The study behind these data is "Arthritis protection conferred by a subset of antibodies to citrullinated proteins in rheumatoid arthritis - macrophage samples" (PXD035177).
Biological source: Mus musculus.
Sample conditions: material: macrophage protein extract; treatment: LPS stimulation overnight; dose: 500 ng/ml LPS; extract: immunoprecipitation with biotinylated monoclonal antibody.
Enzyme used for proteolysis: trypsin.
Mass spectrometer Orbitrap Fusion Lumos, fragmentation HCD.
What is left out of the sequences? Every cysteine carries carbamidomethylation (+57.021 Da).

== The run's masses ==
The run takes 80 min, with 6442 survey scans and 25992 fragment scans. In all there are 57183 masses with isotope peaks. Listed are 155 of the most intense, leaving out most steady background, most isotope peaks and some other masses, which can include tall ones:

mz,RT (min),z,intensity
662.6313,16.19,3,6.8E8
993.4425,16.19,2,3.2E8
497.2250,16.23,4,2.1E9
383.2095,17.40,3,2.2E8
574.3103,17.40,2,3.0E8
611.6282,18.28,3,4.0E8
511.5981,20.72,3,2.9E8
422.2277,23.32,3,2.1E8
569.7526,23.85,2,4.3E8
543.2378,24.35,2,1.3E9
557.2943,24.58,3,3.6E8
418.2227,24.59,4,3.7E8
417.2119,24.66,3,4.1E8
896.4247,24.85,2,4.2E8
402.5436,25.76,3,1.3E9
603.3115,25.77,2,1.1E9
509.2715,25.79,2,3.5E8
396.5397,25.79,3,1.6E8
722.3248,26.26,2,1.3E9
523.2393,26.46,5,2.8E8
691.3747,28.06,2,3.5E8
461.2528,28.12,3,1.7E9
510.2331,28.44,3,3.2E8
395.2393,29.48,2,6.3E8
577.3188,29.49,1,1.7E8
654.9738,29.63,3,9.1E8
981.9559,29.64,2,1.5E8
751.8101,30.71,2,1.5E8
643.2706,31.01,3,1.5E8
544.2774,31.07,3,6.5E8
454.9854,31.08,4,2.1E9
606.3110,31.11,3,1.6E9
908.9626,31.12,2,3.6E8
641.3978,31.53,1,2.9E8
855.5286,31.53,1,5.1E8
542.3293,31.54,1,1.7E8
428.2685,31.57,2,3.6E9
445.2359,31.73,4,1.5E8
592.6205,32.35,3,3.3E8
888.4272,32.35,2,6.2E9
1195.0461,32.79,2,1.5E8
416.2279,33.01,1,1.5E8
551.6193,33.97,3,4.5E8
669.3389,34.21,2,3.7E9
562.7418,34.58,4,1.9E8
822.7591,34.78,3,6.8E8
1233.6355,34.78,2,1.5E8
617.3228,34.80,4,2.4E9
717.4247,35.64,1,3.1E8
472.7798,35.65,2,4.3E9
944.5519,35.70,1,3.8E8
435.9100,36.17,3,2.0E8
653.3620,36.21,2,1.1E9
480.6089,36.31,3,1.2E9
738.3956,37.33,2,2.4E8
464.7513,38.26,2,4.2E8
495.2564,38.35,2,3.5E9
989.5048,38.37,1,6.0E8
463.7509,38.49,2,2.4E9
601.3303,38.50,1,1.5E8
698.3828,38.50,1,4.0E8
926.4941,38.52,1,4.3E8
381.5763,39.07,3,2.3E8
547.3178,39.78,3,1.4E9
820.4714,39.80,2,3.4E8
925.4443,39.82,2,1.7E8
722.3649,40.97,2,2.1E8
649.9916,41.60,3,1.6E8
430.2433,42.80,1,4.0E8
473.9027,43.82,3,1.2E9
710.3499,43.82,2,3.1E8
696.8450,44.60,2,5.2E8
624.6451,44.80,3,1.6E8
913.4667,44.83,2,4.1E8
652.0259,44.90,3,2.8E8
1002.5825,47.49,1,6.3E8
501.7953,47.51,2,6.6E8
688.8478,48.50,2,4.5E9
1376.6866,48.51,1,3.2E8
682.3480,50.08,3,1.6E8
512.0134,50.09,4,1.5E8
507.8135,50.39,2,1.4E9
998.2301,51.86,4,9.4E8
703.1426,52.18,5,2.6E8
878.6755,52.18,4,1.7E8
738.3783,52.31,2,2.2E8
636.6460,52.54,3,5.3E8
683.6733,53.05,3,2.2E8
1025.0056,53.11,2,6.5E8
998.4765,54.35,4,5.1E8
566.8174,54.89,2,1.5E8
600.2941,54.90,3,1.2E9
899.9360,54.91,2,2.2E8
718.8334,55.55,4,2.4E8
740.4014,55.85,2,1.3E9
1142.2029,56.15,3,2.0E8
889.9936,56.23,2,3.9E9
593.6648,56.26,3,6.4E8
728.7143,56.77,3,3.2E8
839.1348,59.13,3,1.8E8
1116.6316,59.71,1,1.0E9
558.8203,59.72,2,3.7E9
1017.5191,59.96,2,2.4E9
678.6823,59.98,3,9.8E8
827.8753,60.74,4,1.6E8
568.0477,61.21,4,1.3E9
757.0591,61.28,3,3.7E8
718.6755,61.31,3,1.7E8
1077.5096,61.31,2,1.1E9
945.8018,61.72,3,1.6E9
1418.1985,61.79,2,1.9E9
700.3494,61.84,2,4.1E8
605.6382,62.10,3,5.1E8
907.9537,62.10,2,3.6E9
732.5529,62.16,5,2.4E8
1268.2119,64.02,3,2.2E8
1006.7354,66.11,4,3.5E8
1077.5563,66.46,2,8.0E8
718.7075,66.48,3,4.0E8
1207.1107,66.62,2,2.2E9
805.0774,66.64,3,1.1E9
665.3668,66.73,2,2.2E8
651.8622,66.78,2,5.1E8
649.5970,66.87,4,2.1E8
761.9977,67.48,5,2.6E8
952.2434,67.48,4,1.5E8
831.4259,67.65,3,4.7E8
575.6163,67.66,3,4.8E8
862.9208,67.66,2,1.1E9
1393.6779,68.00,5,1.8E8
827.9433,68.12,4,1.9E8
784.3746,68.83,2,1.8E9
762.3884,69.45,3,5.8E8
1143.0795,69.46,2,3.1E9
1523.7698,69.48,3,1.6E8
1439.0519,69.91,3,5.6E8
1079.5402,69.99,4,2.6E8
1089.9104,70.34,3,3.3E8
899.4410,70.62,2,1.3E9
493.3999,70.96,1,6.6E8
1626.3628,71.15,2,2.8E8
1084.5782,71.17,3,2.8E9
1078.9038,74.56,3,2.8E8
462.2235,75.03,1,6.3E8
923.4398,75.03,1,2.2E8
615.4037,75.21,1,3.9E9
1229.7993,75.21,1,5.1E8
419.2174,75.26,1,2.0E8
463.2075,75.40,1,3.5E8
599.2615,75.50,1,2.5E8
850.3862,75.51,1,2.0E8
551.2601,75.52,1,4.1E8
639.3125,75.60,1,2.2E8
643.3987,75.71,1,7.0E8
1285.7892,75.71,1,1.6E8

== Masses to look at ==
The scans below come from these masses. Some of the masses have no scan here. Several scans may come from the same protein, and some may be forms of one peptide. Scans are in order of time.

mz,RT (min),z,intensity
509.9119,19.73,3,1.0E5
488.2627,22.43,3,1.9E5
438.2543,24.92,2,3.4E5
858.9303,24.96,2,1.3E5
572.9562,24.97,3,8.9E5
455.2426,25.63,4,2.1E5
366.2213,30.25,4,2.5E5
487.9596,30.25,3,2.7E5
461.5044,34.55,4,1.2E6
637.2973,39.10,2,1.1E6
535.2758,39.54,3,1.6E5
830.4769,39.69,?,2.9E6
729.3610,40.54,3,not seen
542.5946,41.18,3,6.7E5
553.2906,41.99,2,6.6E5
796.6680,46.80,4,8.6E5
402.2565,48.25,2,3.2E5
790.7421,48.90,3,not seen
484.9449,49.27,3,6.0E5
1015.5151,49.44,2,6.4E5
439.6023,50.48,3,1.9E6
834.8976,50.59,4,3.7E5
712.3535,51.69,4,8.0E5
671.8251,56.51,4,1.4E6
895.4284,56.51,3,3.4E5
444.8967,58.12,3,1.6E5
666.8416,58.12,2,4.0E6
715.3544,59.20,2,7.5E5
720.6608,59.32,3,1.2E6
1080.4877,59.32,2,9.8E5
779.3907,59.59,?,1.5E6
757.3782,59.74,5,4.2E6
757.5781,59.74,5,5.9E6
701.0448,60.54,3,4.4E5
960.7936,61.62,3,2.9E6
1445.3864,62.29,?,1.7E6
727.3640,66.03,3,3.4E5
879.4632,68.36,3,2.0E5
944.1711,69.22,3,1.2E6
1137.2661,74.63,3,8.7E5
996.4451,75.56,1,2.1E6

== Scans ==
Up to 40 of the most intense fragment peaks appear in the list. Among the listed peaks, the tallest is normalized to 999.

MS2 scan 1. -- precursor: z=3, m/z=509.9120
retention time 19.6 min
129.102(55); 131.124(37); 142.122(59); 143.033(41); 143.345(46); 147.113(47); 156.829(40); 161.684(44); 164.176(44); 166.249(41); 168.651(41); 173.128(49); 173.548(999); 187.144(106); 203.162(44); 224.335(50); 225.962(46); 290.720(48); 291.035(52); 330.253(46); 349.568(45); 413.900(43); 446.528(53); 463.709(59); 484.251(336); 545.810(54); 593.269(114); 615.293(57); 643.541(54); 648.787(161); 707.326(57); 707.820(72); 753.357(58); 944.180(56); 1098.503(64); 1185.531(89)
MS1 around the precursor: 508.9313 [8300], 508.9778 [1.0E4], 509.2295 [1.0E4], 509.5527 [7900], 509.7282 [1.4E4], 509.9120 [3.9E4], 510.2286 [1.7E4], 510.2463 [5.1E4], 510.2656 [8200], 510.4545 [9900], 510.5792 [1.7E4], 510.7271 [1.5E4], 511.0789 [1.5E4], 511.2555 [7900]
Assignment: ITQSTASSHMPPDR
Chance of being right: 0.90
Fragment annotation: y4 = 484.25 | y12-NH3^2+ = 648.79 | y11^2+ = 593.27 | a2 = 187.14 | y11 = 1185.53 | y13^2+ = 707.82 | y10 = 1098.50 | y8^2+ = 463.71 | y5 = 615.29

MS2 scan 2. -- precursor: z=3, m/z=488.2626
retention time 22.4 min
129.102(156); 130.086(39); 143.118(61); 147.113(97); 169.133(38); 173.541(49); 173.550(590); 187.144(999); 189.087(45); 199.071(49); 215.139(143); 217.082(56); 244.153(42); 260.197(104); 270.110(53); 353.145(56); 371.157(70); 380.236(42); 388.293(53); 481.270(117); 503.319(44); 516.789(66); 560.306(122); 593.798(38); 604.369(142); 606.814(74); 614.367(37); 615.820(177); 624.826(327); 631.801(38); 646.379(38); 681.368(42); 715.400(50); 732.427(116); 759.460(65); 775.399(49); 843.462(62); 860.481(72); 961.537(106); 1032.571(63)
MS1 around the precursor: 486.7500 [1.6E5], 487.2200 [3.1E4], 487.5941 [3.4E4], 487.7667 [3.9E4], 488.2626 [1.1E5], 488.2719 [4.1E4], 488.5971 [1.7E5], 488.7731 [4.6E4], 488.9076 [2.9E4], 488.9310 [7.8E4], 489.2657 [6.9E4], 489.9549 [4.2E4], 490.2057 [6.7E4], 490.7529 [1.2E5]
Assignment: TIESATQQTDKLK
Chance of being right: 0.99
Fragment annotation: a2 = 187.14 | y11^2+ = 624.83 | y11-H2O^2+ = 615.82 | y1-H2O = 129.10 | b2 = 215.14 | y5 = 604.37 | y10^2+ = 560.31 | y8^2+ = 481.27 | y6 = 732.43 | y8 = 961.54 | y2 = 260.20 | y1 = 147.11 | y7 = 860.48 | y9^2+ = 516.79 | y9 = 1032.57 | y7-NH3 = 843.46 | internal ES = 217.08 | y3 = 388.29 | y6-NH3 = 715.40 | internal ES-H2O = 199.07 | internal ES-CO = 189.09 | y4 = 503.32 | y12^2+ = 681.37 | y1-NH3 = 130.09

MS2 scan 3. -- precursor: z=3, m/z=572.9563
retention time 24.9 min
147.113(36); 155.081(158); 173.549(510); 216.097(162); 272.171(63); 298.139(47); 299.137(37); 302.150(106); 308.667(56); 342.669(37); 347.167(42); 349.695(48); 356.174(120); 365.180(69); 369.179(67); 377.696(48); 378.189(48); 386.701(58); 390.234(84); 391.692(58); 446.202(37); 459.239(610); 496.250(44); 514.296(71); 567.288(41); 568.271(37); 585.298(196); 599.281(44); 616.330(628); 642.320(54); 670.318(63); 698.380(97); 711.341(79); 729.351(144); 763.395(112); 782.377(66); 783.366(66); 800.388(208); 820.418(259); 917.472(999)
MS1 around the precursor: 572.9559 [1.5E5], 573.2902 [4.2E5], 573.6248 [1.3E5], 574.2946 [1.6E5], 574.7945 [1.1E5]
Assignment: SQKPSNSAPGFPEAATK
Chance of being right: 0.99
Fragment annotation: y9 = 917.47 | y6 = 616.33 | y9^2+ = 459.24 | y8 = 820.42 | b8 = 800.39 | b2 = 216.10 | internal PG = 155.08 | b7 = 729.35 | b7-H2O^2+ = 356.17 | y7 = 763.40 | internal PGF = 302.15 | y4 = 390.23 | b7-H2O = 711.34 | b7^2+ = 365.18 | internal PEAA = 369.18 | b8-NH3 = 783.37 | b8-H2O = 782.38 | b8-H2O^2+ = 391.69 | y6^2+ = 308.67 | b6 = 642.32 | internal PEA = 298.14 | internal PGFPEA = 599.28 | internal PSN = 299.14 | y1 = 147.11

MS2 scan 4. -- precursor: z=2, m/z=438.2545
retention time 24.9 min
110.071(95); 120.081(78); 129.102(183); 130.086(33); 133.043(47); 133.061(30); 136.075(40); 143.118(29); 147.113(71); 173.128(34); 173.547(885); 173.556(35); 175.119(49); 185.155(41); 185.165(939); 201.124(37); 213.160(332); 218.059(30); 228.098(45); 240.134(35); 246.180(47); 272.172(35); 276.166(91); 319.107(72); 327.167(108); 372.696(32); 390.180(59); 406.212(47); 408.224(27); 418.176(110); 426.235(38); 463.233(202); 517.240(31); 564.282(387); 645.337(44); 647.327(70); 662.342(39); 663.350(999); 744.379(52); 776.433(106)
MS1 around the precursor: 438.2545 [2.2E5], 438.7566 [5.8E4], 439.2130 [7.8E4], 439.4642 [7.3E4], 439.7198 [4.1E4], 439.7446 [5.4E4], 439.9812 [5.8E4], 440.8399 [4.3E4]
Assignment: VIVTGCVK
Chance of being right: 0.99
Fragment annotation: y6 = 663.35 | a2 = 185.17 | y5 = 564.28 | b2 = 213.16 | y4 = 463.23 | y1-H2O = 129.10 | internal VTGC = 418.18 | y7 = 776.43 | internal TGC = 319.11 | y1 = 147.11 | Imm-C(cam) = 133.04 | y3 = 406.21 | y2 = 246.18 | y6-H2O = 645.34 | internal VT = 201.12 | internal VT-CO = 173.13 | y1-NH3 = 130.09 | internal GC = 218.06

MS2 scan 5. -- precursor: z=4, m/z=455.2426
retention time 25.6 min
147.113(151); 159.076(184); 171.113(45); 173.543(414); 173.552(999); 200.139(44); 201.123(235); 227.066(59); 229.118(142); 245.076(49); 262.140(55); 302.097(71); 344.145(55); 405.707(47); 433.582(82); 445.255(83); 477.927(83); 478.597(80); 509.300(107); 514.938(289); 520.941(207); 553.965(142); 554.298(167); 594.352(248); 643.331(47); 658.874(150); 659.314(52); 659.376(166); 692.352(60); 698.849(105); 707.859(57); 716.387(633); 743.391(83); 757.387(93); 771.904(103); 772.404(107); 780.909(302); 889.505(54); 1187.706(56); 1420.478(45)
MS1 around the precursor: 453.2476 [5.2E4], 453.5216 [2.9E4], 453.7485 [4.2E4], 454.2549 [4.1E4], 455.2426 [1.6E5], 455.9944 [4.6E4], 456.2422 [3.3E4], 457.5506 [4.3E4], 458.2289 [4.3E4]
Assignment: SAVEDEGLKGK[Trimethyl]LSEADK
Chance of being right: 0.80
Fragment annotation: y13^2+ = 716.39 | y14^2+ = 780.91 | y11^2+ = 594.35 | internal LS = 201.12 | y14^3+ = 520.94 | b2 = 159.08 | y15^3+ iso1 = 554.30 | y12^2+ iso1 = 659.38 | y1 = 147.11 | y12^2+ = 658.87 | y15^3+ = 553.97 | internal VE = 229.12 | y9^2+ = 509.30 | y14-H2O^2+ iso1 = 772.40 | y14-H2O^2+ = 771.90 | y8^2+ = 445.26 | y13^3+ = 477.93 | b14^2+ = 743.39 | internal DEG = 302.10 | internal ED-H2O = 227.07 | y11 = 1187.71 | y2 = 262.14 | internal VED = 344.15 | y8 = 889.51 | internal ED = 245.08 | internal AV = 171.11

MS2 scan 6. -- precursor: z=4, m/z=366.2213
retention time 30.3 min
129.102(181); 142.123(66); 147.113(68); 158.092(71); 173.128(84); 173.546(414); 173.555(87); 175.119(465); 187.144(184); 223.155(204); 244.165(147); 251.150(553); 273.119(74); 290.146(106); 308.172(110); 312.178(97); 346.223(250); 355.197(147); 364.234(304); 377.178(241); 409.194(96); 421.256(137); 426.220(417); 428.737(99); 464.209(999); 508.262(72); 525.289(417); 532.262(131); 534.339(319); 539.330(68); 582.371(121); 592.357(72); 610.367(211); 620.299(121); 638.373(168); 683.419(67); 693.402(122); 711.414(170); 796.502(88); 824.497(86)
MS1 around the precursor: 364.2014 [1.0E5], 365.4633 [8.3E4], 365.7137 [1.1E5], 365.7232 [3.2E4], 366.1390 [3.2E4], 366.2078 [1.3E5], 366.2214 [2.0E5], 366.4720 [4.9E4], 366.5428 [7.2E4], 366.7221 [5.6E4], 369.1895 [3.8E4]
Assignment: LTIRPAATLVNHR
Chance of being right: 0.90
Fragment annotation: y1 = 175.12 | y4 = 525.29 | y3 = 426.22 | a2 = 187.14 | y5 = 638.37 | y2 = 312.18 | y3-NH3 = 409.19 | a8 = 796.50 | b8 = 824.50 | y4-NH3 = 508.26 | y1-NH3 = 158.09

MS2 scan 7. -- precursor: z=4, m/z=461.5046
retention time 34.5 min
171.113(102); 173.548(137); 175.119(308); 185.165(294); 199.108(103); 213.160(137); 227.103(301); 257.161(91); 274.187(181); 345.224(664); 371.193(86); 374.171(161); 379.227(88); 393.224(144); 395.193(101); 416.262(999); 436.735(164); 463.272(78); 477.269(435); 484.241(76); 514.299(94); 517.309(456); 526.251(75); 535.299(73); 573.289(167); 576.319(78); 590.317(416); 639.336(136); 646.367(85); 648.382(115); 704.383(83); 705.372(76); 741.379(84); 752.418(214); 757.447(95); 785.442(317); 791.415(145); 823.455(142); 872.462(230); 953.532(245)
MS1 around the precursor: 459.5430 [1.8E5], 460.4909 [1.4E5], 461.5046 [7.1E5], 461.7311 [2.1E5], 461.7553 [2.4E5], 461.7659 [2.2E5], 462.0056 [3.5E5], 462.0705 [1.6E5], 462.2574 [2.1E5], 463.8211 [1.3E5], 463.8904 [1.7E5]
Assignment: LVAHNLHPAPEFTAAVR
Chance of being right: 0.99
Fragment annotation: y4 = 416.26 | y3 = 345.22 | y5 = 517.31 | b9^2+ = 477.27 | b11^2+ = 590.32 | b7 = 785.44 | y1 = 175.12 | internal PE = 227.10 | a2 = 185.17 | b9 = 953.53 | y8-H2O = 872.46 | y2 = 274.19 | y8-H2O^2+ = 436.74 | internal PEF = 374.17 | b7^2+ = 393.22 | b2 = 213.16 | b6 = 648.38 | internal PE-CO = 199.11 | internal PAPE = 395.19 | a7 = 757.45 | y2-NH3 = 257.16 | y6-H2O = 646.37 | b14-NH3^2+ = 741.38 | b13-H2O^2+ = 705.37 | b5 = 535.30
Probably co-isolated: VAIIESYK (2+), giving b2 = 171.11 | y4 = 526.25 | y5 = 639.34 | y6 = 752.42 | y7 = 823.46

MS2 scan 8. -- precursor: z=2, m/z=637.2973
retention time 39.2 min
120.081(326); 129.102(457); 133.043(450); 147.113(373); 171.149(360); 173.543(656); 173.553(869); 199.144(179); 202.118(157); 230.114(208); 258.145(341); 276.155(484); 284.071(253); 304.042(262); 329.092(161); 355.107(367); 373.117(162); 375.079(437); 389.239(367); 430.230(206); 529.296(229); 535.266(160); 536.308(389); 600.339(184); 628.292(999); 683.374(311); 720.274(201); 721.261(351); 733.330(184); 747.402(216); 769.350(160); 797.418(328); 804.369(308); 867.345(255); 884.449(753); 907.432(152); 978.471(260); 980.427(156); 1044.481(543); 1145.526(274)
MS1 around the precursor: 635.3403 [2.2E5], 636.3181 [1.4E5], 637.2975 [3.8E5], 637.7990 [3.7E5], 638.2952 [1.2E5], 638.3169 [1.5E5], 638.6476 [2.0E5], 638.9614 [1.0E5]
Assignment: QTCSNFFIEK
Chance of being right: 0.99
Fragment annotation: precursor-H2O^2+ = 628.29 | y7 = 884.45 | y8 = 1044.48 | y2 = 276.16 | y1-H2O = 129.10 | Imm-C(cam) = 133.04 | y4 = 536.31 | y1 = 147.11 | y3 = 389.24 | b6-NH3 = 721.26 | y2-H2O = 258.15 | y6 = 797.42 | Imm-F = 120.08 | y5 = 683.37 | y9 = 1145.53 | b7-H2O = 867.35 | b2 = 230.11 | b6-H2O = 720.27 | b3-NH3 = 373.12 | a2 = 202.12 | b8-H2O = 980.43

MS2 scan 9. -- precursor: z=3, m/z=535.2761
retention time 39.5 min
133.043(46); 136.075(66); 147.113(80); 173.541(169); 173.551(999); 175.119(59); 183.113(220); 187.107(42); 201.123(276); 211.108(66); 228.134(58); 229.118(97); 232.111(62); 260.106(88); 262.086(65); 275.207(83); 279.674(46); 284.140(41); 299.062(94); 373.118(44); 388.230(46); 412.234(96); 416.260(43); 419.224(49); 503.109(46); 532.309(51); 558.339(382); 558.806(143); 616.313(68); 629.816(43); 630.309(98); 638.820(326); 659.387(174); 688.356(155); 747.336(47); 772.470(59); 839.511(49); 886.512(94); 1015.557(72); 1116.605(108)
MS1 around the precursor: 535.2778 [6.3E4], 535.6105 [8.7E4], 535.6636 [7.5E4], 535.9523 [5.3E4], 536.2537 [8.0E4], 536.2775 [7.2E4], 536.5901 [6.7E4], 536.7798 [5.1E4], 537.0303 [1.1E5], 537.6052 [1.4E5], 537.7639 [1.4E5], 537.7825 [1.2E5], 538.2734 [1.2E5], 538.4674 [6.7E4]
Assignment: EVVCTENLTPWKK
Chance of being right: 0.99
Fragment annotation: y4 = 558.34 | y10^2+ = 638.82 | a2 = 201.12 | y5 = 659.39 | y11^2+ = 688.36 | y9^2+ = 558.81 | y9 = 1116.61 | y10-NH3^2+ = 630.31 | b2 = 229.12 | internal PWK = 412.23 | y7 = 886.51 | internal VC = 260.11 | y2 = 275.21 | y1 = 147.11 | y8 = 1015.56 | b2-H2O = 211.11 | internal CT = 262.09 | internal VC-CO = 232.11 | y6 = 772.47 | internal NL = 228.13 | Imm-C(cam) = 133.04 | y4^2+ = 279.67 | y10-H2O^2+ = 629.82 | internal PW = 284.14

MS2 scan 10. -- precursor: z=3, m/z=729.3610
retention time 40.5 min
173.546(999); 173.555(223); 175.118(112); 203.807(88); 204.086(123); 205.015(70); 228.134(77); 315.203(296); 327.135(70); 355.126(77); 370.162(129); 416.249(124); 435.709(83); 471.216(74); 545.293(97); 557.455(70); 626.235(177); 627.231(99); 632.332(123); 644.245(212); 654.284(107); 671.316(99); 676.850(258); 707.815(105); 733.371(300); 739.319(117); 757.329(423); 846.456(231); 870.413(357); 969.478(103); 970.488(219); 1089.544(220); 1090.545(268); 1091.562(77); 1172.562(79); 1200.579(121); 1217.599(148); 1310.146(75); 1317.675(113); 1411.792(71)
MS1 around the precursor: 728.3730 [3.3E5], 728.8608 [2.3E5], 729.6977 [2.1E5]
Assignment: HSSCATIIVQNELTSETPAK
Chance of being right: 0.99
Fragment annotation: b7 = 757.33 | b8 = 870.41 | y7 = 733.37 | y3 = 315.20 | y10 iso1 = 1090.55 | y8 = 846.46 | y10 = 1089.54 | b6 = 644.25 | b6-H2O = 626.24 | y11 = 1217.60 | b7-H2O^2+ = 370.16 | y4 = 416.25 | y11-NH3 = 1200.58 | b7-H2O = 739.32 | b9 = 969.48 | y5 = 545.29 | b8^2+ = 435.71 | internal VQ = 228.13 | internal VQNE = 471.22

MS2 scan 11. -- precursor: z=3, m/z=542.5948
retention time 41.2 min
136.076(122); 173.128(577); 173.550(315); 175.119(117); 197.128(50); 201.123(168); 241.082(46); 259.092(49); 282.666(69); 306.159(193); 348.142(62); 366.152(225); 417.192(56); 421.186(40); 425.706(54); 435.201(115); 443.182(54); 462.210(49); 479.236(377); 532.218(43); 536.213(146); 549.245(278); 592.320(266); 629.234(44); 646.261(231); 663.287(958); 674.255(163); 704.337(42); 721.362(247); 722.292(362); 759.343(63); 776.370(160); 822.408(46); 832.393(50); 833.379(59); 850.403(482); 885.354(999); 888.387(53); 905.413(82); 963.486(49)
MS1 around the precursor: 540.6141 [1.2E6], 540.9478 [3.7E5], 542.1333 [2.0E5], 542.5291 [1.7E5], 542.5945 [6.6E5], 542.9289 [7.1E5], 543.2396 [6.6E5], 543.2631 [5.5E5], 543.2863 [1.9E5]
Assignment: NNHLIEEINNEMR
Chance of being right: 0.99
Fragment annotation: y5 = 663.29 | b7 = 850.40 | b4 = 479.24 | y4 = 549.25 | b5 = 592.32 | b6 = 721.36 | y5-NH3 = 646.26 | b3 = 366.15 | y2 = 306.16 | y6 = 776.37 | y1 = 175.12 | y3 = 435.20 | y7 = 905.41 | y6-NH3 = 759.34 | b3-H2O = 348.14 | b7-NH3 = 833.38 | y3-H2O = 417.19 | b7^2+ = 425.71 | y7-NH3 = 888.39 | b7-H2O = 832.39 | internal EE = 259.09 | b4-NH3 = 462.21 | b8 = 963.49 | internal EE-H2O = 241.08 | a7 = 822.41 | y4-NH3 = 532.22 | b6-NH3 = 704.34

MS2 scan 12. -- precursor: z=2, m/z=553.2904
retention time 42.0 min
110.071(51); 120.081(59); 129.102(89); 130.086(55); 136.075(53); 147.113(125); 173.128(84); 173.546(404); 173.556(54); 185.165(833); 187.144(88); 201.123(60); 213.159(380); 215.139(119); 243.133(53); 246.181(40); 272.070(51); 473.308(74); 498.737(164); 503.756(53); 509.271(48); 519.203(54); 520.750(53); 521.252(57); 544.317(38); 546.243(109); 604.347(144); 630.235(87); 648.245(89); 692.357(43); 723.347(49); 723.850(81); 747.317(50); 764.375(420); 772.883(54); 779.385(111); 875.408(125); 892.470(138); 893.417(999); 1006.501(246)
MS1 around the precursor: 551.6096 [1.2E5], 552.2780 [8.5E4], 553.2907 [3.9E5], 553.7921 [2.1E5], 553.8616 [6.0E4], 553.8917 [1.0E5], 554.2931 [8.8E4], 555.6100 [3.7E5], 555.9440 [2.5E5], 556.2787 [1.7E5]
Assignment: VLECMNLVK
Chance of being right: 0.99
Fragment annotation: y7 = 893.42 | a2 = 185.17 | y6 = 764.38 | b2 = 213.16 | y8 = 1006.50 | y5 = 604.35 | y1 = 147.11 | y7-H2O = 875.41 | internal LE-CO = 215.14 | y1-H2O = 129.10 | y4 = 473.31 | y1-NH3 = 130.09 | internal CMNL = 519.20 | y8^2+ = 503.76 | internal LE = 243.13 | b6 = 747.32 | y2 = 246.18

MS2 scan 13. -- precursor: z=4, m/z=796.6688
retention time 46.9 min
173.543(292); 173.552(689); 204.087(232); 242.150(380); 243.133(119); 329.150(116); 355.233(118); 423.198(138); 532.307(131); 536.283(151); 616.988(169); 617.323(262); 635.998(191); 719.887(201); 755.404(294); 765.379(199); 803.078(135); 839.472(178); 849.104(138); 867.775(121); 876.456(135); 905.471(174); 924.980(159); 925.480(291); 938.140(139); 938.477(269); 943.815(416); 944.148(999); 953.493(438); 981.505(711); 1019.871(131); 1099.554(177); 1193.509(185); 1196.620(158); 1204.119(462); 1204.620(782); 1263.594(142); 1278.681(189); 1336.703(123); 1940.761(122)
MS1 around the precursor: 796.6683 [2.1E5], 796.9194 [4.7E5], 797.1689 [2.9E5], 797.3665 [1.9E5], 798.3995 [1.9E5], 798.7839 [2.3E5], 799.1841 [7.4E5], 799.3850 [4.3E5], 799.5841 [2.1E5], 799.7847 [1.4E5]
Assignment: AGILDLGHPIYQGPNQALEDNKGHLAVQSK
Chance of being right: 0.90
Fragment annotation: y26^3+ iso1 = 944.15 | y22^2+ iso1 = 1204.62 | y27^3+ = 981.51 | y22^2+ = 1204.12 | y18^2+ = 953.49 | y26^3+ = 943.82 | b3 = 242.15 | y14^2+ = 755.40 | y17^2+ iso1 = 925.48 | y17^3+ iso1 = 617.32 | y13^2+ = 719.89 | y18^3+ = 636.00 | b12 = 1278.68 | y8 = 839.47 | y25^3+ = 905.47 | y17^3+ = 616.99 | y17^2+ = 924.98 | internal DLGH = 423.20 | y16^2+ = 876.46 | y22^3+ = 803.08 | y5 = 532.31 | y24^3+ = 867.78 | internal LE = 243.13 | b4 = 355.23

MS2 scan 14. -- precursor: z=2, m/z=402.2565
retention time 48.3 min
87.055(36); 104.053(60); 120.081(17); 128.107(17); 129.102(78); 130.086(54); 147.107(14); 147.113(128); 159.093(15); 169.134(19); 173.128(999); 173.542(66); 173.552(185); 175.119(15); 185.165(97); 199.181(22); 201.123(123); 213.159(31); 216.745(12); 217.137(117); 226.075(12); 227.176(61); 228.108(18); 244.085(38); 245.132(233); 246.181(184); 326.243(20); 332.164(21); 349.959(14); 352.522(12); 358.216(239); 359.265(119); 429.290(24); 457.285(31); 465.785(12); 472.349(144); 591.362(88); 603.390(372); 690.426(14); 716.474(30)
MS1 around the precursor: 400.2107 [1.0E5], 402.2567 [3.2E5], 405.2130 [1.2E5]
Assignment: SLMLLVK
Chance of being right: 0.99
Fragment annotation: a2 = 173.13 | y5 = 603.39 | internal LML = 358.22 | internal LM = 245.13 | y2 = 246.18 | y4 = 472.35 | y1 = 147.11 | b2 = 201.12 | y3 = 359.27 | internal LM-CO = 217.14 | internal LV-CO = 185.17 | y1-H2O = 129.10 | internal LL = 227.18 | Imm-M = 104.05 | y1-NH3 = 130.09 | internal MLLV = 457.29 | internal LV = 213.16 | y6 = 716.47 | internal LL-CO = 199.18 | b3 = 332.16 | internal LLV = 326.24

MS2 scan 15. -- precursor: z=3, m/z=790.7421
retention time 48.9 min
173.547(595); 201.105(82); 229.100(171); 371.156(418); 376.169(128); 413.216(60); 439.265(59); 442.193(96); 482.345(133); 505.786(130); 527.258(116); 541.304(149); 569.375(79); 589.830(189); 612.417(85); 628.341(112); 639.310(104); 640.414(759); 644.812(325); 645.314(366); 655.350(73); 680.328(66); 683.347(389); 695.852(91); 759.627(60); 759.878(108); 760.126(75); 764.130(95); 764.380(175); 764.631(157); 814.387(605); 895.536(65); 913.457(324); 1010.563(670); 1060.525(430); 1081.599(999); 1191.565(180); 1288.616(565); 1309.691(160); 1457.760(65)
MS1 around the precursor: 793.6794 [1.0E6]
Assignment: not identified

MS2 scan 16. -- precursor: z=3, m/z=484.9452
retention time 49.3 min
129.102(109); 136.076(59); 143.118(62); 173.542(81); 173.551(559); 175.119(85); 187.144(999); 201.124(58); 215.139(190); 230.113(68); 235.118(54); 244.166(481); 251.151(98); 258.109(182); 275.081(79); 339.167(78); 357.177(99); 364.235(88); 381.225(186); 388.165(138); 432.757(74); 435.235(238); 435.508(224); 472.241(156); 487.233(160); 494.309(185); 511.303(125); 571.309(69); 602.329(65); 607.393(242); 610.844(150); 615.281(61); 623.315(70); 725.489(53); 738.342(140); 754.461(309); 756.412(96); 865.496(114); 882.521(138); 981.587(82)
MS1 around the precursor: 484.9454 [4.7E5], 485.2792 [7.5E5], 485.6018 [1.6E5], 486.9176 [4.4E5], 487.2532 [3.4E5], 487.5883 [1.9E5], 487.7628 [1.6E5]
Assignment: TLQEVQFLLHPK
Chance of being right: 0.99
Fragment annotation: a2 = 187.14 | y2 = 244.17 | y6 = 754.46 | y5 = 607.39 | b2 = 215.14 | y3 = 381.23 | y4 = 494.31 | internal QE = 258.11 | b4 = 472.24 | y10-H2O^2+ = 610.84 | y7 = 882.52 | internal FLLH = 511.30 | y7-NH3 = 865.50 | y1-H2O = 129.10 | internal QEV = 357.18 | internal LH = 251.15 | internal LLH = 364.24 | y8 = 981.59 | internal QEV-H2O = 339.17 | b5 = 571.31 | internal QE-CO = 230.11 | internal HP = 235.12

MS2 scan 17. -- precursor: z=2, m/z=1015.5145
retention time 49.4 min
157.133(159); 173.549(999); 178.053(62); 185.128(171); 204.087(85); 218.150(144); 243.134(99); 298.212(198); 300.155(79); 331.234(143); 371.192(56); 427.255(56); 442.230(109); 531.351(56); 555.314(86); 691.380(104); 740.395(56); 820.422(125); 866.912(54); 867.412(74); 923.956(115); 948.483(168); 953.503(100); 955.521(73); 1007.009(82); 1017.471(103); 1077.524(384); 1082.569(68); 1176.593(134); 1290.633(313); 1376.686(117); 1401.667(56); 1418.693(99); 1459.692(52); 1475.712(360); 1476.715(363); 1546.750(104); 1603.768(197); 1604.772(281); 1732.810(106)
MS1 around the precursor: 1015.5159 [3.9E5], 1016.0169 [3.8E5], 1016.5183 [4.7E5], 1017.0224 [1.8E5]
Assignment: AILEGAGQNVEQECSLLAK
Chance of being right: 0.99
Fragment annotation: y9 = 1077.52 | y13 iso1 = 1476.72 | y13 = 1475.71 | y11 = 1290.63 | y15 iso1 = 1604.77 | b3 = 298.21 | y15 = 1603.77 | b2 = 185.13 | y8 = 948.48 | a2 = 157.13 | y2 = 218.15 | y3 = 331.23 | y10 = 1176.59 | y7 = 820.42 | y16 = 1732.81 | y14 = 1546.75 | y6 = 691.38 | b10 = 953.50 | internal LE = 243.13 | y12 = 1418.69 | b6 = 555.31 | precursor-NH3^2+ = 1007.01 | internal LEG = 300.16 | y16^2+ iso1 = 867.41 | y12-NH3 = 1401.67 | b4 = 427.26 | b8 = 740.40 | internal LEGA = 371.19 | y5 = 531.35 | y16^2+ = 866.91

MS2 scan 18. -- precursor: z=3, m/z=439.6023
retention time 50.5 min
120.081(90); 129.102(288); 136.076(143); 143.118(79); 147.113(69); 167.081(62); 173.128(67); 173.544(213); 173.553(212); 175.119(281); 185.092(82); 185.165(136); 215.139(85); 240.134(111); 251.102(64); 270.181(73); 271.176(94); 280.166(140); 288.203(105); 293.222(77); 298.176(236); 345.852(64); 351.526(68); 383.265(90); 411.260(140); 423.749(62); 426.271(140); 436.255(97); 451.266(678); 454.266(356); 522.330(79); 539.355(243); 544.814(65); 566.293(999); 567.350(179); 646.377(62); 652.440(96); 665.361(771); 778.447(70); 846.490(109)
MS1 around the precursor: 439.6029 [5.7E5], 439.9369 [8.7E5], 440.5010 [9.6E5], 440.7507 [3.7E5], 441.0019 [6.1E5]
Assignment: IKPSLIVDYLR
Chance of being right: 0.99
Fragment annotation: y4 = 566.29 | y5 = 665.36 | y3 = 451.27 | y1 = 175.12 | b5 = 539.36 | internal PSL = 298.18 | Imm-Y = 136.08 | internal PSL-H2O = 280.17 | internal PSLI = 411.26 | b4 = 426.27 | y2 = 288.20 | b6 = 652.44 | y2-NH3 = 271.18 | internal PS = 185.09 | b5-NH3 = 522.33 | b5^2+ = 270.18 | y6 = 778.45 | internal PS-H2O = 167.08

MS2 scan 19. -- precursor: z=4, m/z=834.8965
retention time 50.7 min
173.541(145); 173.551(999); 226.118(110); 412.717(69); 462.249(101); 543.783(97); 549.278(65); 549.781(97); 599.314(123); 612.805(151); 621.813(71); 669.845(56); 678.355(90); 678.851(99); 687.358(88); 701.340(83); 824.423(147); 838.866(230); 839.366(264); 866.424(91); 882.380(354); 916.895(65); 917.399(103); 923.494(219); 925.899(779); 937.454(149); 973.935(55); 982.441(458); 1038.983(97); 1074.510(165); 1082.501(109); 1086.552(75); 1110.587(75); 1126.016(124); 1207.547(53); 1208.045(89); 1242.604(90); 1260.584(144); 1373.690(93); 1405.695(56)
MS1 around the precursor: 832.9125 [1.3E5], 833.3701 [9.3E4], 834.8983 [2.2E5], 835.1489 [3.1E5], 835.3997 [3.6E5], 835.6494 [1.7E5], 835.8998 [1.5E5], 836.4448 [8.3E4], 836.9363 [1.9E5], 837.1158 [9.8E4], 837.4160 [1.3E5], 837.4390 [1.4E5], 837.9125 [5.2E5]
Assignment: SGTKPQPQVYSSLLSSGCQAGEHAACFAELR
Chance of being right: 0.90
Fragment annotation: y17^2+ = 925.90 | y18^2+ = 982.44 | y16^2+ = 882.38 | y15^2+ iso1 = 839.37 | y15^2+ = 838.87 | b9 = 923.49 | y9 = 1074.51 | y8 = 937.45 | b8 = 824.42 | y11 = 1260.58 | y21^2+ = 1126.02 | b6 = 599.31 | internal PQ = 226.12 | y20^2+ = 1082.50 | y17-NH3^2+ = 917.40 | b9^2+ = 462.25 | b13-NH3^2+ = 678.85 | y19^2+ = 1038.98 | b10^2+ = 543.78 | b13 = 1373.69 | y7 = 866.42 | b12-H2O = 1242.60 | b7-H2O = 678.36 | y22^2+ iso1 = 1208.05 | b13^2+ = 687.36 | b10 = 1086.55 | b12-H2O^2+ = 621.81 | b8^2+ = 412.72 | y17-H2O^2+ = 916.90 | y18-NH3^2+ = 973.94 | y22^2+ = 1207.55

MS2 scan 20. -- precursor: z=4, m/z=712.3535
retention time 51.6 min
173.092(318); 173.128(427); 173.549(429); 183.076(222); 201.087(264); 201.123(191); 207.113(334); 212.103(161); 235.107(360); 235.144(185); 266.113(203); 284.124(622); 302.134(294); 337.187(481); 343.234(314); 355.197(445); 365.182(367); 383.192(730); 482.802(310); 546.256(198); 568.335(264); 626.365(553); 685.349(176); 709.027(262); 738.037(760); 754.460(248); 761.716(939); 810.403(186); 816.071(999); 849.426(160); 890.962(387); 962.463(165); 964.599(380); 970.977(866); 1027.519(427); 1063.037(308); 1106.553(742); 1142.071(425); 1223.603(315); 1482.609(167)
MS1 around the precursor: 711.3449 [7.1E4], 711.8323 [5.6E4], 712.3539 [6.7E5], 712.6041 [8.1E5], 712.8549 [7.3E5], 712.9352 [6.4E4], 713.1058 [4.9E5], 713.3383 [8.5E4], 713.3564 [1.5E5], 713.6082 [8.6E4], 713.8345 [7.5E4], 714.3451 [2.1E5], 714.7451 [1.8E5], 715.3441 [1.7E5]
Assignment: EATVYASALCCVDRDGNPIKPWPVK
Chance of being right: 0.99
Fragment annotation: y21^3+ = 816.07 | y20^3+ = 761.72 | y16^2+ = 970.98 | y19^3+ = 738.04 | y19^2+ = 1106.55 | b4-H2O = 383.19 | b3-H2O = 284.12 | y5 = 626.37 | y17^2+ = 1027.52 | internal TV-CO = 173.13 | y20^2+ = 1142.07 | y15^2+ = 890.96 | y8 = 964.60 | internal YA = 235.11 | internal YA-CO = 207.11 | a2 = 173.09 | y21^2+ = 1223.60 | y3 = 343.23 | y8^2+ = 482.80 | y18^2+ = 1063.04 | b3 = 302.13 | b2 = 201.09 | y10^2+ = 568.34 | y18^3+ = 709.03 | y6 = 754.46 | b2-H2O = 183.08 | b5-H2O = 546.26 | internal TV = 201.12 | y17^3+ = 685.35 | y16-NH3^2+ = 962.46 | internal NP = 212.10

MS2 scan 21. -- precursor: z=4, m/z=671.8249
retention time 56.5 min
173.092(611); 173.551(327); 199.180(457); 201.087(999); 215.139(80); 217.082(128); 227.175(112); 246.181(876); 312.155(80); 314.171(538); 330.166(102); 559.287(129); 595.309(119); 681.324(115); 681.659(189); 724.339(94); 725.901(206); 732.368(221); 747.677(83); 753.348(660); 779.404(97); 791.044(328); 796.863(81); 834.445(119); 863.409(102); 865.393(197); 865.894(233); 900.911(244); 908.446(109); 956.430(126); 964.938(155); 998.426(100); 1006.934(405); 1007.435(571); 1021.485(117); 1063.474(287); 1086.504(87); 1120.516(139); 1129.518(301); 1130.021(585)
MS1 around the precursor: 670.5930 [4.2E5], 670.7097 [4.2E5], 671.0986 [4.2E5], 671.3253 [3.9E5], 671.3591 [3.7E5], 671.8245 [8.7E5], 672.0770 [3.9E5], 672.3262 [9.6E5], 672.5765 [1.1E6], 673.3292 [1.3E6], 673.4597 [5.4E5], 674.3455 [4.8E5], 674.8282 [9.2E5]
Assignment: AEIISEIQAHLEACQQMHSFDVK
Chance of being right: 0.99
Fragment annotation: b2 = 201.09 | y2 = 246.18 | y19^3+ = 753.35 | a2 = 173.09 | y19^2+ iso1 = 1130.02 | b3 = 314.17 | internal II-CO = 199.18 | y20^3+ = 791.04 | y19^2+ = 1129.52 | y15^2+ = 900.91 | y14^2+ iso1 = 865.89 | y6 = 732.37 | y14^2+ = 865.39 | y17^3+ iso1 = 681.66 | y16^2+ = 964.94 | y19-H2O^2+ = 1120.52 | internal SE = 217.08 | y16-NH3^2+ = 956.43 | y5 = 595.31 | y17^2+ = 1021.49 | y17^3+ = 681.32 | internal II = 227.18 | y7 = 863.41 | internal ISE = 330.17 | y18^3+ = 724.34 | y13^2+ = 796.86 | internal ISE-H2O = 312.16

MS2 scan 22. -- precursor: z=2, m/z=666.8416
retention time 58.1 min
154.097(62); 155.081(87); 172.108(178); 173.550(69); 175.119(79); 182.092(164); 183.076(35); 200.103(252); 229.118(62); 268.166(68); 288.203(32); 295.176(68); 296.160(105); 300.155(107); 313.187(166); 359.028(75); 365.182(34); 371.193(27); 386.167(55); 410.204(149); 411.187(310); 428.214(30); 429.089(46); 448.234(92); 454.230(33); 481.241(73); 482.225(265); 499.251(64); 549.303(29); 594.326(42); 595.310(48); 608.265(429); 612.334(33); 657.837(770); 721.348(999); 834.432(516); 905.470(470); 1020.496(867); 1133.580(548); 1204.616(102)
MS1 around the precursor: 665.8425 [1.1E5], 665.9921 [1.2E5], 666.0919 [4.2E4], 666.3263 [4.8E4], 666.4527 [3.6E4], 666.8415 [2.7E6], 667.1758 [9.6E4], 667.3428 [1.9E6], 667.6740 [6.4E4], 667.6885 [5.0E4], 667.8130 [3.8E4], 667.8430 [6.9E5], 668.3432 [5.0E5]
Assignment: QAIDAILCCLR
Chance of being right: 0.99
Fragment annotation: y5 = 721.35 | y8 = 1020.50 | precursor-H2O^2+ = 657.84 | y9 = 1133.58 | y6 = 834.43 | y7 = 905.47 | y4 = 608.27 | b4-NH3 = 411.19 | b5-NH3 = 482.23 | b2 = 200.10 | a2 = 172.11 | b3 = 313.19 | b2-H2O = 182.09 | b4-H2O = 410.20 | internal AID = 300.16 | b3-NH3 = 296.16 | y10 = 1204.62 | y3 = 448.23 | y1 = 175.12 | b5-H2O = 481.24 | b3-H2O = 295.18 | b5 = 499.25 | internal ID = 229.12 | b6-NH3 = 595.31 | b6-H2O = 594.33 | b2-NH3 = 183.08 | b6 = 612.33 | y2 = 288.20 | b4 = 428.21 | internal AIDA = 371.19

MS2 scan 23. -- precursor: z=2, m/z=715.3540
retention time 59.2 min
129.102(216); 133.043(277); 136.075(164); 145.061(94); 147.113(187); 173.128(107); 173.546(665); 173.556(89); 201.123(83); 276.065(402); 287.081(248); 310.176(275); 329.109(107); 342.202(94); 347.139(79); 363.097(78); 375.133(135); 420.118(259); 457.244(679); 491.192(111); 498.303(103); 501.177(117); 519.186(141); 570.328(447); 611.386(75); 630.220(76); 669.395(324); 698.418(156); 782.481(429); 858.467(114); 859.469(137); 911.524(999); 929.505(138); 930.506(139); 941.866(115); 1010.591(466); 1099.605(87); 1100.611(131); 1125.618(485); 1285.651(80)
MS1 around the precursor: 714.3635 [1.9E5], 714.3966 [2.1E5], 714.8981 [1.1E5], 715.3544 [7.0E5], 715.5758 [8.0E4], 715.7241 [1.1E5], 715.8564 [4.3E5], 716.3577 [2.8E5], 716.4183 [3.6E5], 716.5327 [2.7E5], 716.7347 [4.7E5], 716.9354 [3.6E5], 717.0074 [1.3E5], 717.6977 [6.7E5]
Assignment: GSCDVELVIFYK
Chance of being right: 0.99
Fragment annotation: y7 = 911.52 | y3 = 457.24 | y9 = 1125.62 | y8 = 1010.59 | y4 = 570.33 | y6 = 782.48 | internal CD = 276.07 | y5 = 669.40 | Imm-C(cam) = 133.04 | y2 = 310.18 | b4 = 420.12 | b3-H2O = 287.08 | y1-H2O = 129.10 | y1 = 147.11 | Imm-Y = 136.08 | b5 = 519.19 | internal CDV = 375.13 | b5-H2O = 501.18 | a5 = 491.19 | b2 = 145.06 | internal VEL = 342.20 | y10 = 1285.65 | internal SCD = 363.10 | b6-H2O = 630.22

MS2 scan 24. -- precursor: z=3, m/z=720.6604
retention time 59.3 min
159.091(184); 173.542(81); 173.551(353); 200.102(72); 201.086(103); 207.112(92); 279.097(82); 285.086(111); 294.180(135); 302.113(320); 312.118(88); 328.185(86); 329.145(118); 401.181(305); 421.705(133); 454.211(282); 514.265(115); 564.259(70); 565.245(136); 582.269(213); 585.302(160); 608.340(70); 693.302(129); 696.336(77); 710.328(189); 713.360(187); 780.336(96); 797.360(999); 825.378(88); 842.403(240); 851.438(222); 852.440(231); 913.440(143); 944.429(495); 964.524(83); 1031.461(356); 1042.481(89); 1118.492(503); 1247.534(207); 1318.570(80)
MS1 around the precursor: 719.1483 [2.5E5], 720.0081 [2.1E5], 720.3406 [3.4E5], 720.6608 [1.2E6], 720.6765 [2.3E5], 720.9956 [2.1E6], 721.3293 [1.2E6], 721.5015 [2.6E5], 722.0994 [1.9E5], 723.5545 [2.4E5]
Assignment: WDVLAQEAESSFSQQCFK
Chance of being right: 0.99
Fragment annotation: y6 = 797.36 | y9 = 1118.49 | y7 = 944.43 | y8 = 1031.46 | b2 = 302.11 | b3 = 401.18 | y3 = 454.21 | b7 = 842.40 | y4 = 582.27 | y10 = 1247.53 | y5 = 710.33 | b6 = 713.36 | Imm-W = 159.09 | b5 = 585.30 | b8 = 913.44 | y4-NH3 = 565.25 | y2 = 294.18 | y5-NH3 = 693.30 | internal AQE = 329.15 | b4 = 514.27 | internal EA = 201.09 | y6-NH3 = 780.34 | b9 = 1042.48 | b7-NH3 = 825.38 | internal DVL = 328.19 | y11 = 1318.57 | b6-NH3 = 696.34 | internal AQ = 200.10 | y4-H2O = 564.26

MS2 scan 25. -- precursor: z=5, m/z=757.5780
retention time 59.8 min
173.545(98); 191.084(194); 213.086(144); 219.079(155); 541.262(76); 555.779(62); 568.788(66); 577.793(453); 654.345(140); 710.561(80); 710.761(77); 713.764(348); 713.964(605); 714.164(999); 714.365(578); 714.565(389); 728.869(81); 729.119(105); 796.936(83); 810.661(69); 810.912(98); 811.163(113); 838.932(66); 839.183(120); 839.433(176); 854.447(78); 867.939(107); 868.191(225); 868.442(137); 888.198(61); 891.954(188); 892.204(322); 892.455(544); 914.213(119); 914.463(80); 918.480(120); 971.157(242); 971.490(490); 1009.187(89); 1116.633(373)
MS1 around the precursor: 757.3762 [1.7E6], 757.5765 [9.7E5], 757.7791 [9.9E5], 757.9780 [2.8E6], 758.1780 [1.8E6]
Assignment: MSPDLSQIPSKDLDCFIQDHLRPSPQFQQQVK selected as M+1
Chance of being right: 0.60
Fragment annotation: y30^5+ iso2 = 714.16 | y30^5+ iso1 = 713.96 | y30^5+ iso3 = 714.37 | y24^3+ iso1 = 971.49 | y30^5+ = 713.76 | y24^3+ = 971.16 | a2 = 191.08 | b2 = 219.08 | y15^2+ = 918.48 | y13^2+ = 796.94 | y14^2+ = 854.45

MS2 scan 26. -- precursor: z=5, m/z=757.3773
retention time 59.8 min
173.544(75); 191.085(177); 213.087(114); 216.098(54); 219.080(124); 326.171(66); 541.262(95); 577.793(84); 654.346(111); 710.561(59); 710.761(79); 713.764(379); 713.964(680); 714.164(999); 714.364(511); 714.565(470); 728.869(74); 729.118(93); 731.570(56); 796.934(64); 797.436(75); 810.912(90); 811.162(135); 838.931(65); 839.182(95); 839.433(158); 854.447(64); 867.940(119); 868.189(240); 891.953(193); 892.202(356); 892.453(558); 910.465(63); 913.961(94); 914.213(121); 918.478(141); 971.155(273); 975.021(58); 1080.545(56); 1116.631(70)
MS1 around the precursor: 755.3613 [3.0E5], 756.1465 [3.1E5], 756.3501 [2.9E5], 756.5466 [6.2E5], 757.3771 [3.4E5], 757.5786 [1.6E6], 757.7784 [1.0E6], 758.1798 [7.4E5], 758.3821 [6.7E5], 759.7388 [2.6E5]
Assignment: MSPDLSQIPSKDLDCFIQDHLRPSPQFQQQVK
Chance of being right: 0.60
Fragment annotation: y30^5+ iso2 = 714.16 | y30^5+ iso1 = 713.96 | y30^5+ iso3 = 714.36 | y30^5+ = 713.76 | y24^3+ = 971.16 | a2 = 191.09 | y15^2+ = 918.48 | b2 = 219.08 | y13^2+ iso1 = 797.44 | y13^2+ = 796.93 | y14^2+ = 854.45 | y16^2+ = 975.02 | y27^3+ = 1080.55

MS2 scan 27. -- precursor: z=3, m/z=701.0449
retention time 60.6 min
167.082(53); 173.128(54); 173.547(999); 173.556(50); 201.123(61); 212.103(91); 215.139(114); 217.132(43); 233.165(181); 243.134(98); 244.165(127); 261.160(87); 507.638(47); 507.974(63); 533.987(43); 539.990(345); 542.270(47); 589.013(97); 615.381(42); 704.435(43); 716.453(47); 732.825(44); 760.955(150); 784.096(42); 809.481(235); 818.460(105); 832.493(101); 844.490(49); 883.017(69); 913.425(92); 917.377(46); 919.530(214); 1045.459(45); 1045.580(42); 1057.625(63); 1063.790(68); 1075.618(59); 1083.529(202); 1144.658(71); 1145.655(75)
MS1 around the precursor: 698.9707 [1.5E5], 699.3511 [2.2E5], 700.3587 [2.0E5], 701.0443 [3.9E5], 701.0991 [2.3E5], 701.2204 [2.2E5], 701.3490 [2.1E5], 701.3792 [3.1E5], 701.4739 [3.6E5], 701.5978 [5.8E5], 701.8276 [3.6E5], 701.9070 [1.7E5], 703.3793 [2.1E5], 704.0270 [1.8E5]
Assignment: AAVVSAAGGACPAVLQVAGLYR
Chance of being right: 0.60
Fragment annotation: y8 = 919.53 | b13 = 1083.53

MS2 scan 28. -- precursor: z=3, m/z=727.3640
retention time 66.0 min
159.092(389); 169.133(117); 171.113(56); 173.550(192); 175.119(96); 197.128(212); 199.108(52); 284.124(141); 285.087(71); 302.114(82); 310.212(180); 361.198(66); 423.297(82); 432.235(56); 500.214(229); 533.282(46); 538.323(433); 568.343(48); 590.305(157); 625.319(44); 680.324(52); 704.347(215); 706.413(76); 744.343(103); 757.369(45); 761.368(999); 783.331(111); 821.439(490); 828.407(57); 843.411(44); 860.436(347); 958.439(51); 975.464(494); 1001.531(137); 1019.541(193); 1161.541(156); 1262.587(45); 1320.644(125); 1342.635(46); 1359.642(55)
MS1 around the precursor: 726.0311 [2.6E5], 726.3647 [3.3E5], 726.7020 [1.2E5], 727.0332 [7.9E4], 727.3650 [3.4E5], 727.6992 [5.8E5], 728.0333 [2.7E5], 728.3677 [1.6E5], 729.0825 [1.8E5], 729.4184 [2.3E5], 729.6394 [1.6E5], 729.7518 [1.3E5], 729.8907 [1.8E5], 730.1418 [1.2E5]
Assignment: PVILDPADPTWDVGNGTAWR
Chance of being right: 0.99
Fragment annotation: y7 = 761.37 | y9 = 975.46 | b8 = 821.44 | b5 = 538.32 | Imm-W = 159.09 | y8 = 860.44 | internal DPTW = 500.21 | y6 = 704.35 | b2 = 197.13 | b10 = 1019.54 | b3 = 310.21 | y5 = 590.31 | y10 = 1161.54 | internal DPA = 284.12 | b10-H2O = 1001.53 | b12 = 1320.64 | a2 = 169.13 | y7-NH3 = 744.34 | y1 = 175.12 | b4 = 423.30 | internal WD = 302.11 | b7 = 706.41 | y2 = 361.20 | internal PT-CO = 171.11 | y3 = 432.24 | y12 = 1359.64 | y12^2+ = 680.32 | internal PT = 199.11 | y9-NH3 = 958.44 | y4 = 533.28 | y11 = 1262.59 | y8-NH3 = 843.41

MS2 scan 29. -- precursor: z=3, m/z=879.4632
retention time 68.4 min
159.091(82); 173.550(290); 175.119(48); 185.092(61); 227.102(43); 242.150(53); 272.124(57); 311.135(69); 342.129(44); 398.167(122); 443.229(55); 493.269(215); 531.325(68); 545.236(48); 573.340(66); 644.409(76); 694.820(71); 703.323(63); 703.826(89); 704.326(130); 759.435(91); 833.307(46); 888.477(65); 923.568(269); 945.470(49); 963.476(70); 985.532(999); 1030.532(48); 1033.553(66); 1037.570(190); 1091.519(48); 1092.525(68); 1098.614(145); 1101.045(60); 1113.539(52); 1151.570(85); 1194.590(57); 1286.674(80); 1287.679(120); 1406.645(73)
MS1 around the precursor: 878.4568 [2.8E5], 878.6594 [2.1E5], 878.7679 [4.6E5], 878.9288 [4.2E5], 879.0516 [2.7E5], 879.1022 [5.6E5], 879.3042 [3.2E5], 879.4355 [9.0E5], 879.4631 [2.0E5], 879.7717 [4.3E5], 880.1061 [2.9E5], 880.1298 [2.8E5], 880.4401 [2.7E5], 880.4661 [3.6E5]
Assignment: [Acetyl]-AASGSFPLLVEGSWGPDPPKNLINK
Chance of being right: 0.60
Fragment annotation: b10 = 985.53 | y8 = 923.57 | y19^2+ = 1037.57 | b5-H2O = 398.17 | Imm-W = 159.09 | b4-H2O = 311.14 | b2 = 185.09 | b3 = 272.12 | b6-H2O = 545.24

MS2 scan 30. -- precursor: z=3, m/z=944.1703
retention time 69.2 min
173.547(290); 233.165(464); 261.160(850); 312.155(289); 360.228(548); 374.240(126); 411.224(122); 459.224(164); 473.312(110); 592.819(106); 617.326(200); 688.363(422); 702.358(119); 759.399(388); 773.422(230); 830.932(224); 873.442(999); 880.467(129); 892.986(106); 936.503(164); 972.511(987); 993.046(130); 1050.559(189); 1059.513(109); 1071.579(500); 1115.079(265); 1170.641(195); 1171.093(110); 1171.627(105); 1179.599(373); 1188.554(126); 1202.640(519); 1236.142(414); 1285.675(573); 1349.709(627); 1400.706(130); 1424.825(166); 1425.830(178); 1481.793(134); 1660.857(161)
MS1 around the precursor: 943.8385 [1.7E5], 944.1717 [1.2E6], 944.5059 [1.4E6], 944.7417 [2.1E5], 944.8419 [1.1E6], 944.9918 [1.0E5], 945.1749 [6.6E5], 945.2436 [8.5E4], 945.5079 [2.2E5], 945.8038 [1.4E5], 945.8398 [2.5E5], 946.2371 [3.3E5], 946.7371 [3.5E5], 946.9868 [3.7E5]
Assignment: LFVLEEDLSRFPVDVVVNAANENLK
Chance of being right: 0.99
Fragment annotation: y8 = 873.44 | y9 = 972.51 | b2 = 261.16 | b11 = 1349.71 | y12 = 1285.68 | b3 = 360.23 | b10 = 1202.64 | y10 = 1071.58 | a2 = 233.17 | y6 = 688.36 | y22^2+ = 1236.14 | y7 = 759.40 | y21^2+ = 1179.60 | internal PVD = 312.16 | y20^2+ = 1115.08 | b13^2+ = 773.42 | b14^2+ = 830.93 | y5 = 617.33 | y11 = 1170.64 | y19^2+ = 1050.56 | y17^2+ = 936.50 | internal FPVD = 459.22 | b14 = 1660.86 | y14 = 1481.79 | y18^2+ = 993.05 | b15^2+ = 880.47 | y3 = 374.24 | internal PVDV = 411.22 | b4 = 473.31 | y21-NH3^2+ = 1171.09 | b10-H2O^2+ = 592.82 | y16^2+ = 892.99

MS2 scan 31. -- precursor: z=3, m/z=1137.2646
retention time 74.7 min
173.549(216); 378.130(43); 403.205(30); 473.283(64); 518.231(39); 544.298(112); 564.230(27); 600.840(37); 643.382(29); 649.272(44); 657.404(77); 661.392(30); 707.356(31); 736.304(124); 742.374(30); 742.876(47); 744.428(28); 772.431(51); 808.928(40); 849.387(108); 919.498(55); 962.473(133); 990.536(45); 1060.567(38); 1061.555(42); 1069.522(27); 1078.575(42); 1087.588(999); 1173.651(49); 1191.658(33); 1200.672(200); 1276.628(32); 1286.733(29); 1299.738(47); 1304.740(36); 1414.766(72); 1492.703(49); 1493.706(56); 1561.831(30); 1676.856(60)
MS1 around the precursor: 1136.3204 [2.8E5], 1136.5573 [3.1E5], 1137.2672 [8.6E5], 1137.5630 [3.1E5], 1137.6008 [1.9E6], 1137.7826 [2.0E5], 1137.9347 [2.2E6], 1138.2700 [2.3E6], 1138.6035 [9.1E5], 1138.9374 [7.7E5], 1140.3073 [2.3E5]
Assignment: VLSFTLTSQTLLDQSVDFDVLPAFDALGQLR
Chance of being right: 0.99
Fragment annotation: y10 = 1087.59 | y11 = 1200.67 | y10^2+ = 544.30 | y6 = 657.40 | y13 = 1414.77 | y4 = 473.28 | y15 = 1676.86 | y8 = 919.50 | y7 = 772.43 | b11-H2O = 1173.65 | y12 = 1299.74 | y9 = 990.54 | internal DFD = 378.13 | b10 = 1078.58 | b10-NH3 = 1061.56 | b10-H2O = 1060.57 | y11^2+ = 600.84 | b12 = 1304.74 | b11 = 1191.66 | y14 = 1561.83 | b6 = 661.39 | b6-H2O = 643.38 | b12-H2O = 1286.73 | b7-H2O = 744.43

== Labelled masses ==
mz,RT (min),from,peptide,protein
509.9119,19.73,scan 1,ITQSTASSHMPPDR,Oas3
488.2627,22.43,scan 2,TIESATQQTDKLK,Srp72
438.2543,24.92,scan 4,VIVTGCVK,Parp14
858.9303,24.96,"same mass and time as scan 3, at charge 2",SQKPSNSAPGFPEAATK,Oas3
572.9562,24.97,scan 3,SQKPSNSAPGFPEAATK,Oas3
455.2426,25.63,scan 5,SAVEDEGLKGK[Trimethyl]LSEADK (uncertain),"Hspa1a (or a close relative), if the peptide is right"
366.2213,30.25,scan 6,LTIRPAATLVNHR,Parp14
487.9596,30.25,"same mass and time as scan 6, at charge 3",LTIRPAATLVNHR,Parp14
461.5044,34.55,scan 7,LVAHNLHPAPEFTAAVR,Oas3
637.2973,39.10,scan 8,QTCSNFFIEK,Parp14
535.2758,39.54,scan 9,EVVCTENLTPWKK,Pigt
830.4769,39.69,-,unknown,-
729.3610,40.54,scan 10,HSSCATIIVQNELTSETPAK,Parp14
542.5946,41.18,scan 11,NNHLIEEINNEMR,Parp14
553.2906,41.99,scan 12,VLECMNLVK,Parp14
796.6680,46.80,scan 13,AGILDLGHPIYQGPNQALEDNKGHLAVQSK,Oas3
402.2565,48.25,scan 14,SLMLLVK,Oas3
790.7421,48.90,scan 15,unknown,-
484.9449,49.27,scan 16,TLQEVQFLLHPK,Parp14
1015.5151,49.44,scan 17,AILEGAGQNVEQECSLLAK,Parp14
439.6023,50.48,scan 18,IKPSLIVDYLR,Parp14
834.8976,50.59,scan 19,SGTKPQPQVYSSLLSSGCQAGEHAACFAELR,Oas3
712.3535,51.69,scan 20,EATVYASALCCVDRDGNPIKPWPVK,Oas3
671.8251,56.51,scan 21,AEIISEIQAHLEACQQMHSFDVK,Oas3
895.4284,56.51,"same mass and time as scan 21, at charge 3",AEIISEIQAHLEACQQMHSFDVK,Oas3
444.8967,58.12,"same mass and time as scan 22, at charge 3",QAIDAILCCLR,Oas3
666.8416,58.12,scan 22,QAIDAILCCLR,Oas3
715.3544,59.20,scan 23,GSCDVELVIFYK,Oas3
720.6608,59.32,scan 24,WDVLAQEAESSFSQQCFK,Oas3
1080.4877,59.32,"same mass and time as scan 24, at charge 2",WDVLAQEAESSFSQQCFK,Oas3
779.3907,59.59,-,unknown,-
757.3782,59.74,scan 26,MSPDLSQIPSKDLDCFIQDHLRPSPQFQQQVK (uncertain),"Oas3, if the peptide is right"
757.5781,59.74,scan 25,MSPDLSQIPSKDLDCFIQDHLRPSPQFQQQVK selected as M+1 (uncertain),"Oas3, if the peptide is right"
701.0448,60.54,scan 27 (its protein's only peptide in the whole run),AAVVSAAGGACPAVLQVAGLYR (uncertain),"Atpaf1, if the peptide is right (rests on one peptide)"
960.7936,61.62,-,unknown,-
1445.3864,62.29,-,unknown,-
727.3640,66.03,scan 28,PVILDPADPTWDVGNGTAWR,Oas3
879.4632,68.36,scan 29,[Acetyl]-AASGSFPLLVEGSWGPDPPKNLINK (uncertain),"Parp14, if the peptide is right"
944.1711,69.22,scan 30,LFVLEEDLSRFPVDVVVNAANENLK,Parp14
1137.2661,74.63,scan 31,VLSFTLTSQTLLDQSVDFDVLPAFDALGQLR,Oas3
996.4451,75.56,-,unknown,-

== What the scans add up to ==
- Scans 1, 3, 7, 13, 14, 19, 20, 21, 22, 23, 24, 28 and 31: 13 peptides of 2'-5'-oligoadenylate synthase 3 (Oas3, Q8VI93). These scans cover residues 14-30, 291-328, 346-375, 378-394, 433-446, 488-498, 522-533, 608-638, 651-657, 888-910, 921-951 and 1111-1135 of its 1138 residues. Scans 25 and 26 may belong here too.
- Scans 4, 6, 8, 10, 11, 12, 16, 17, 18 and 30: 10 peptides of Protein mono-ADP-ribosyltransferase PARP14 (Parp14, Q2EMV9). These scans cover residues 336-348, 363-375, 623-650, 675-685, 721-729, 815-839, 1175-1186, 1272-1290 and 1654-1663 of its 1817 residues. Scan 29 may belong here too.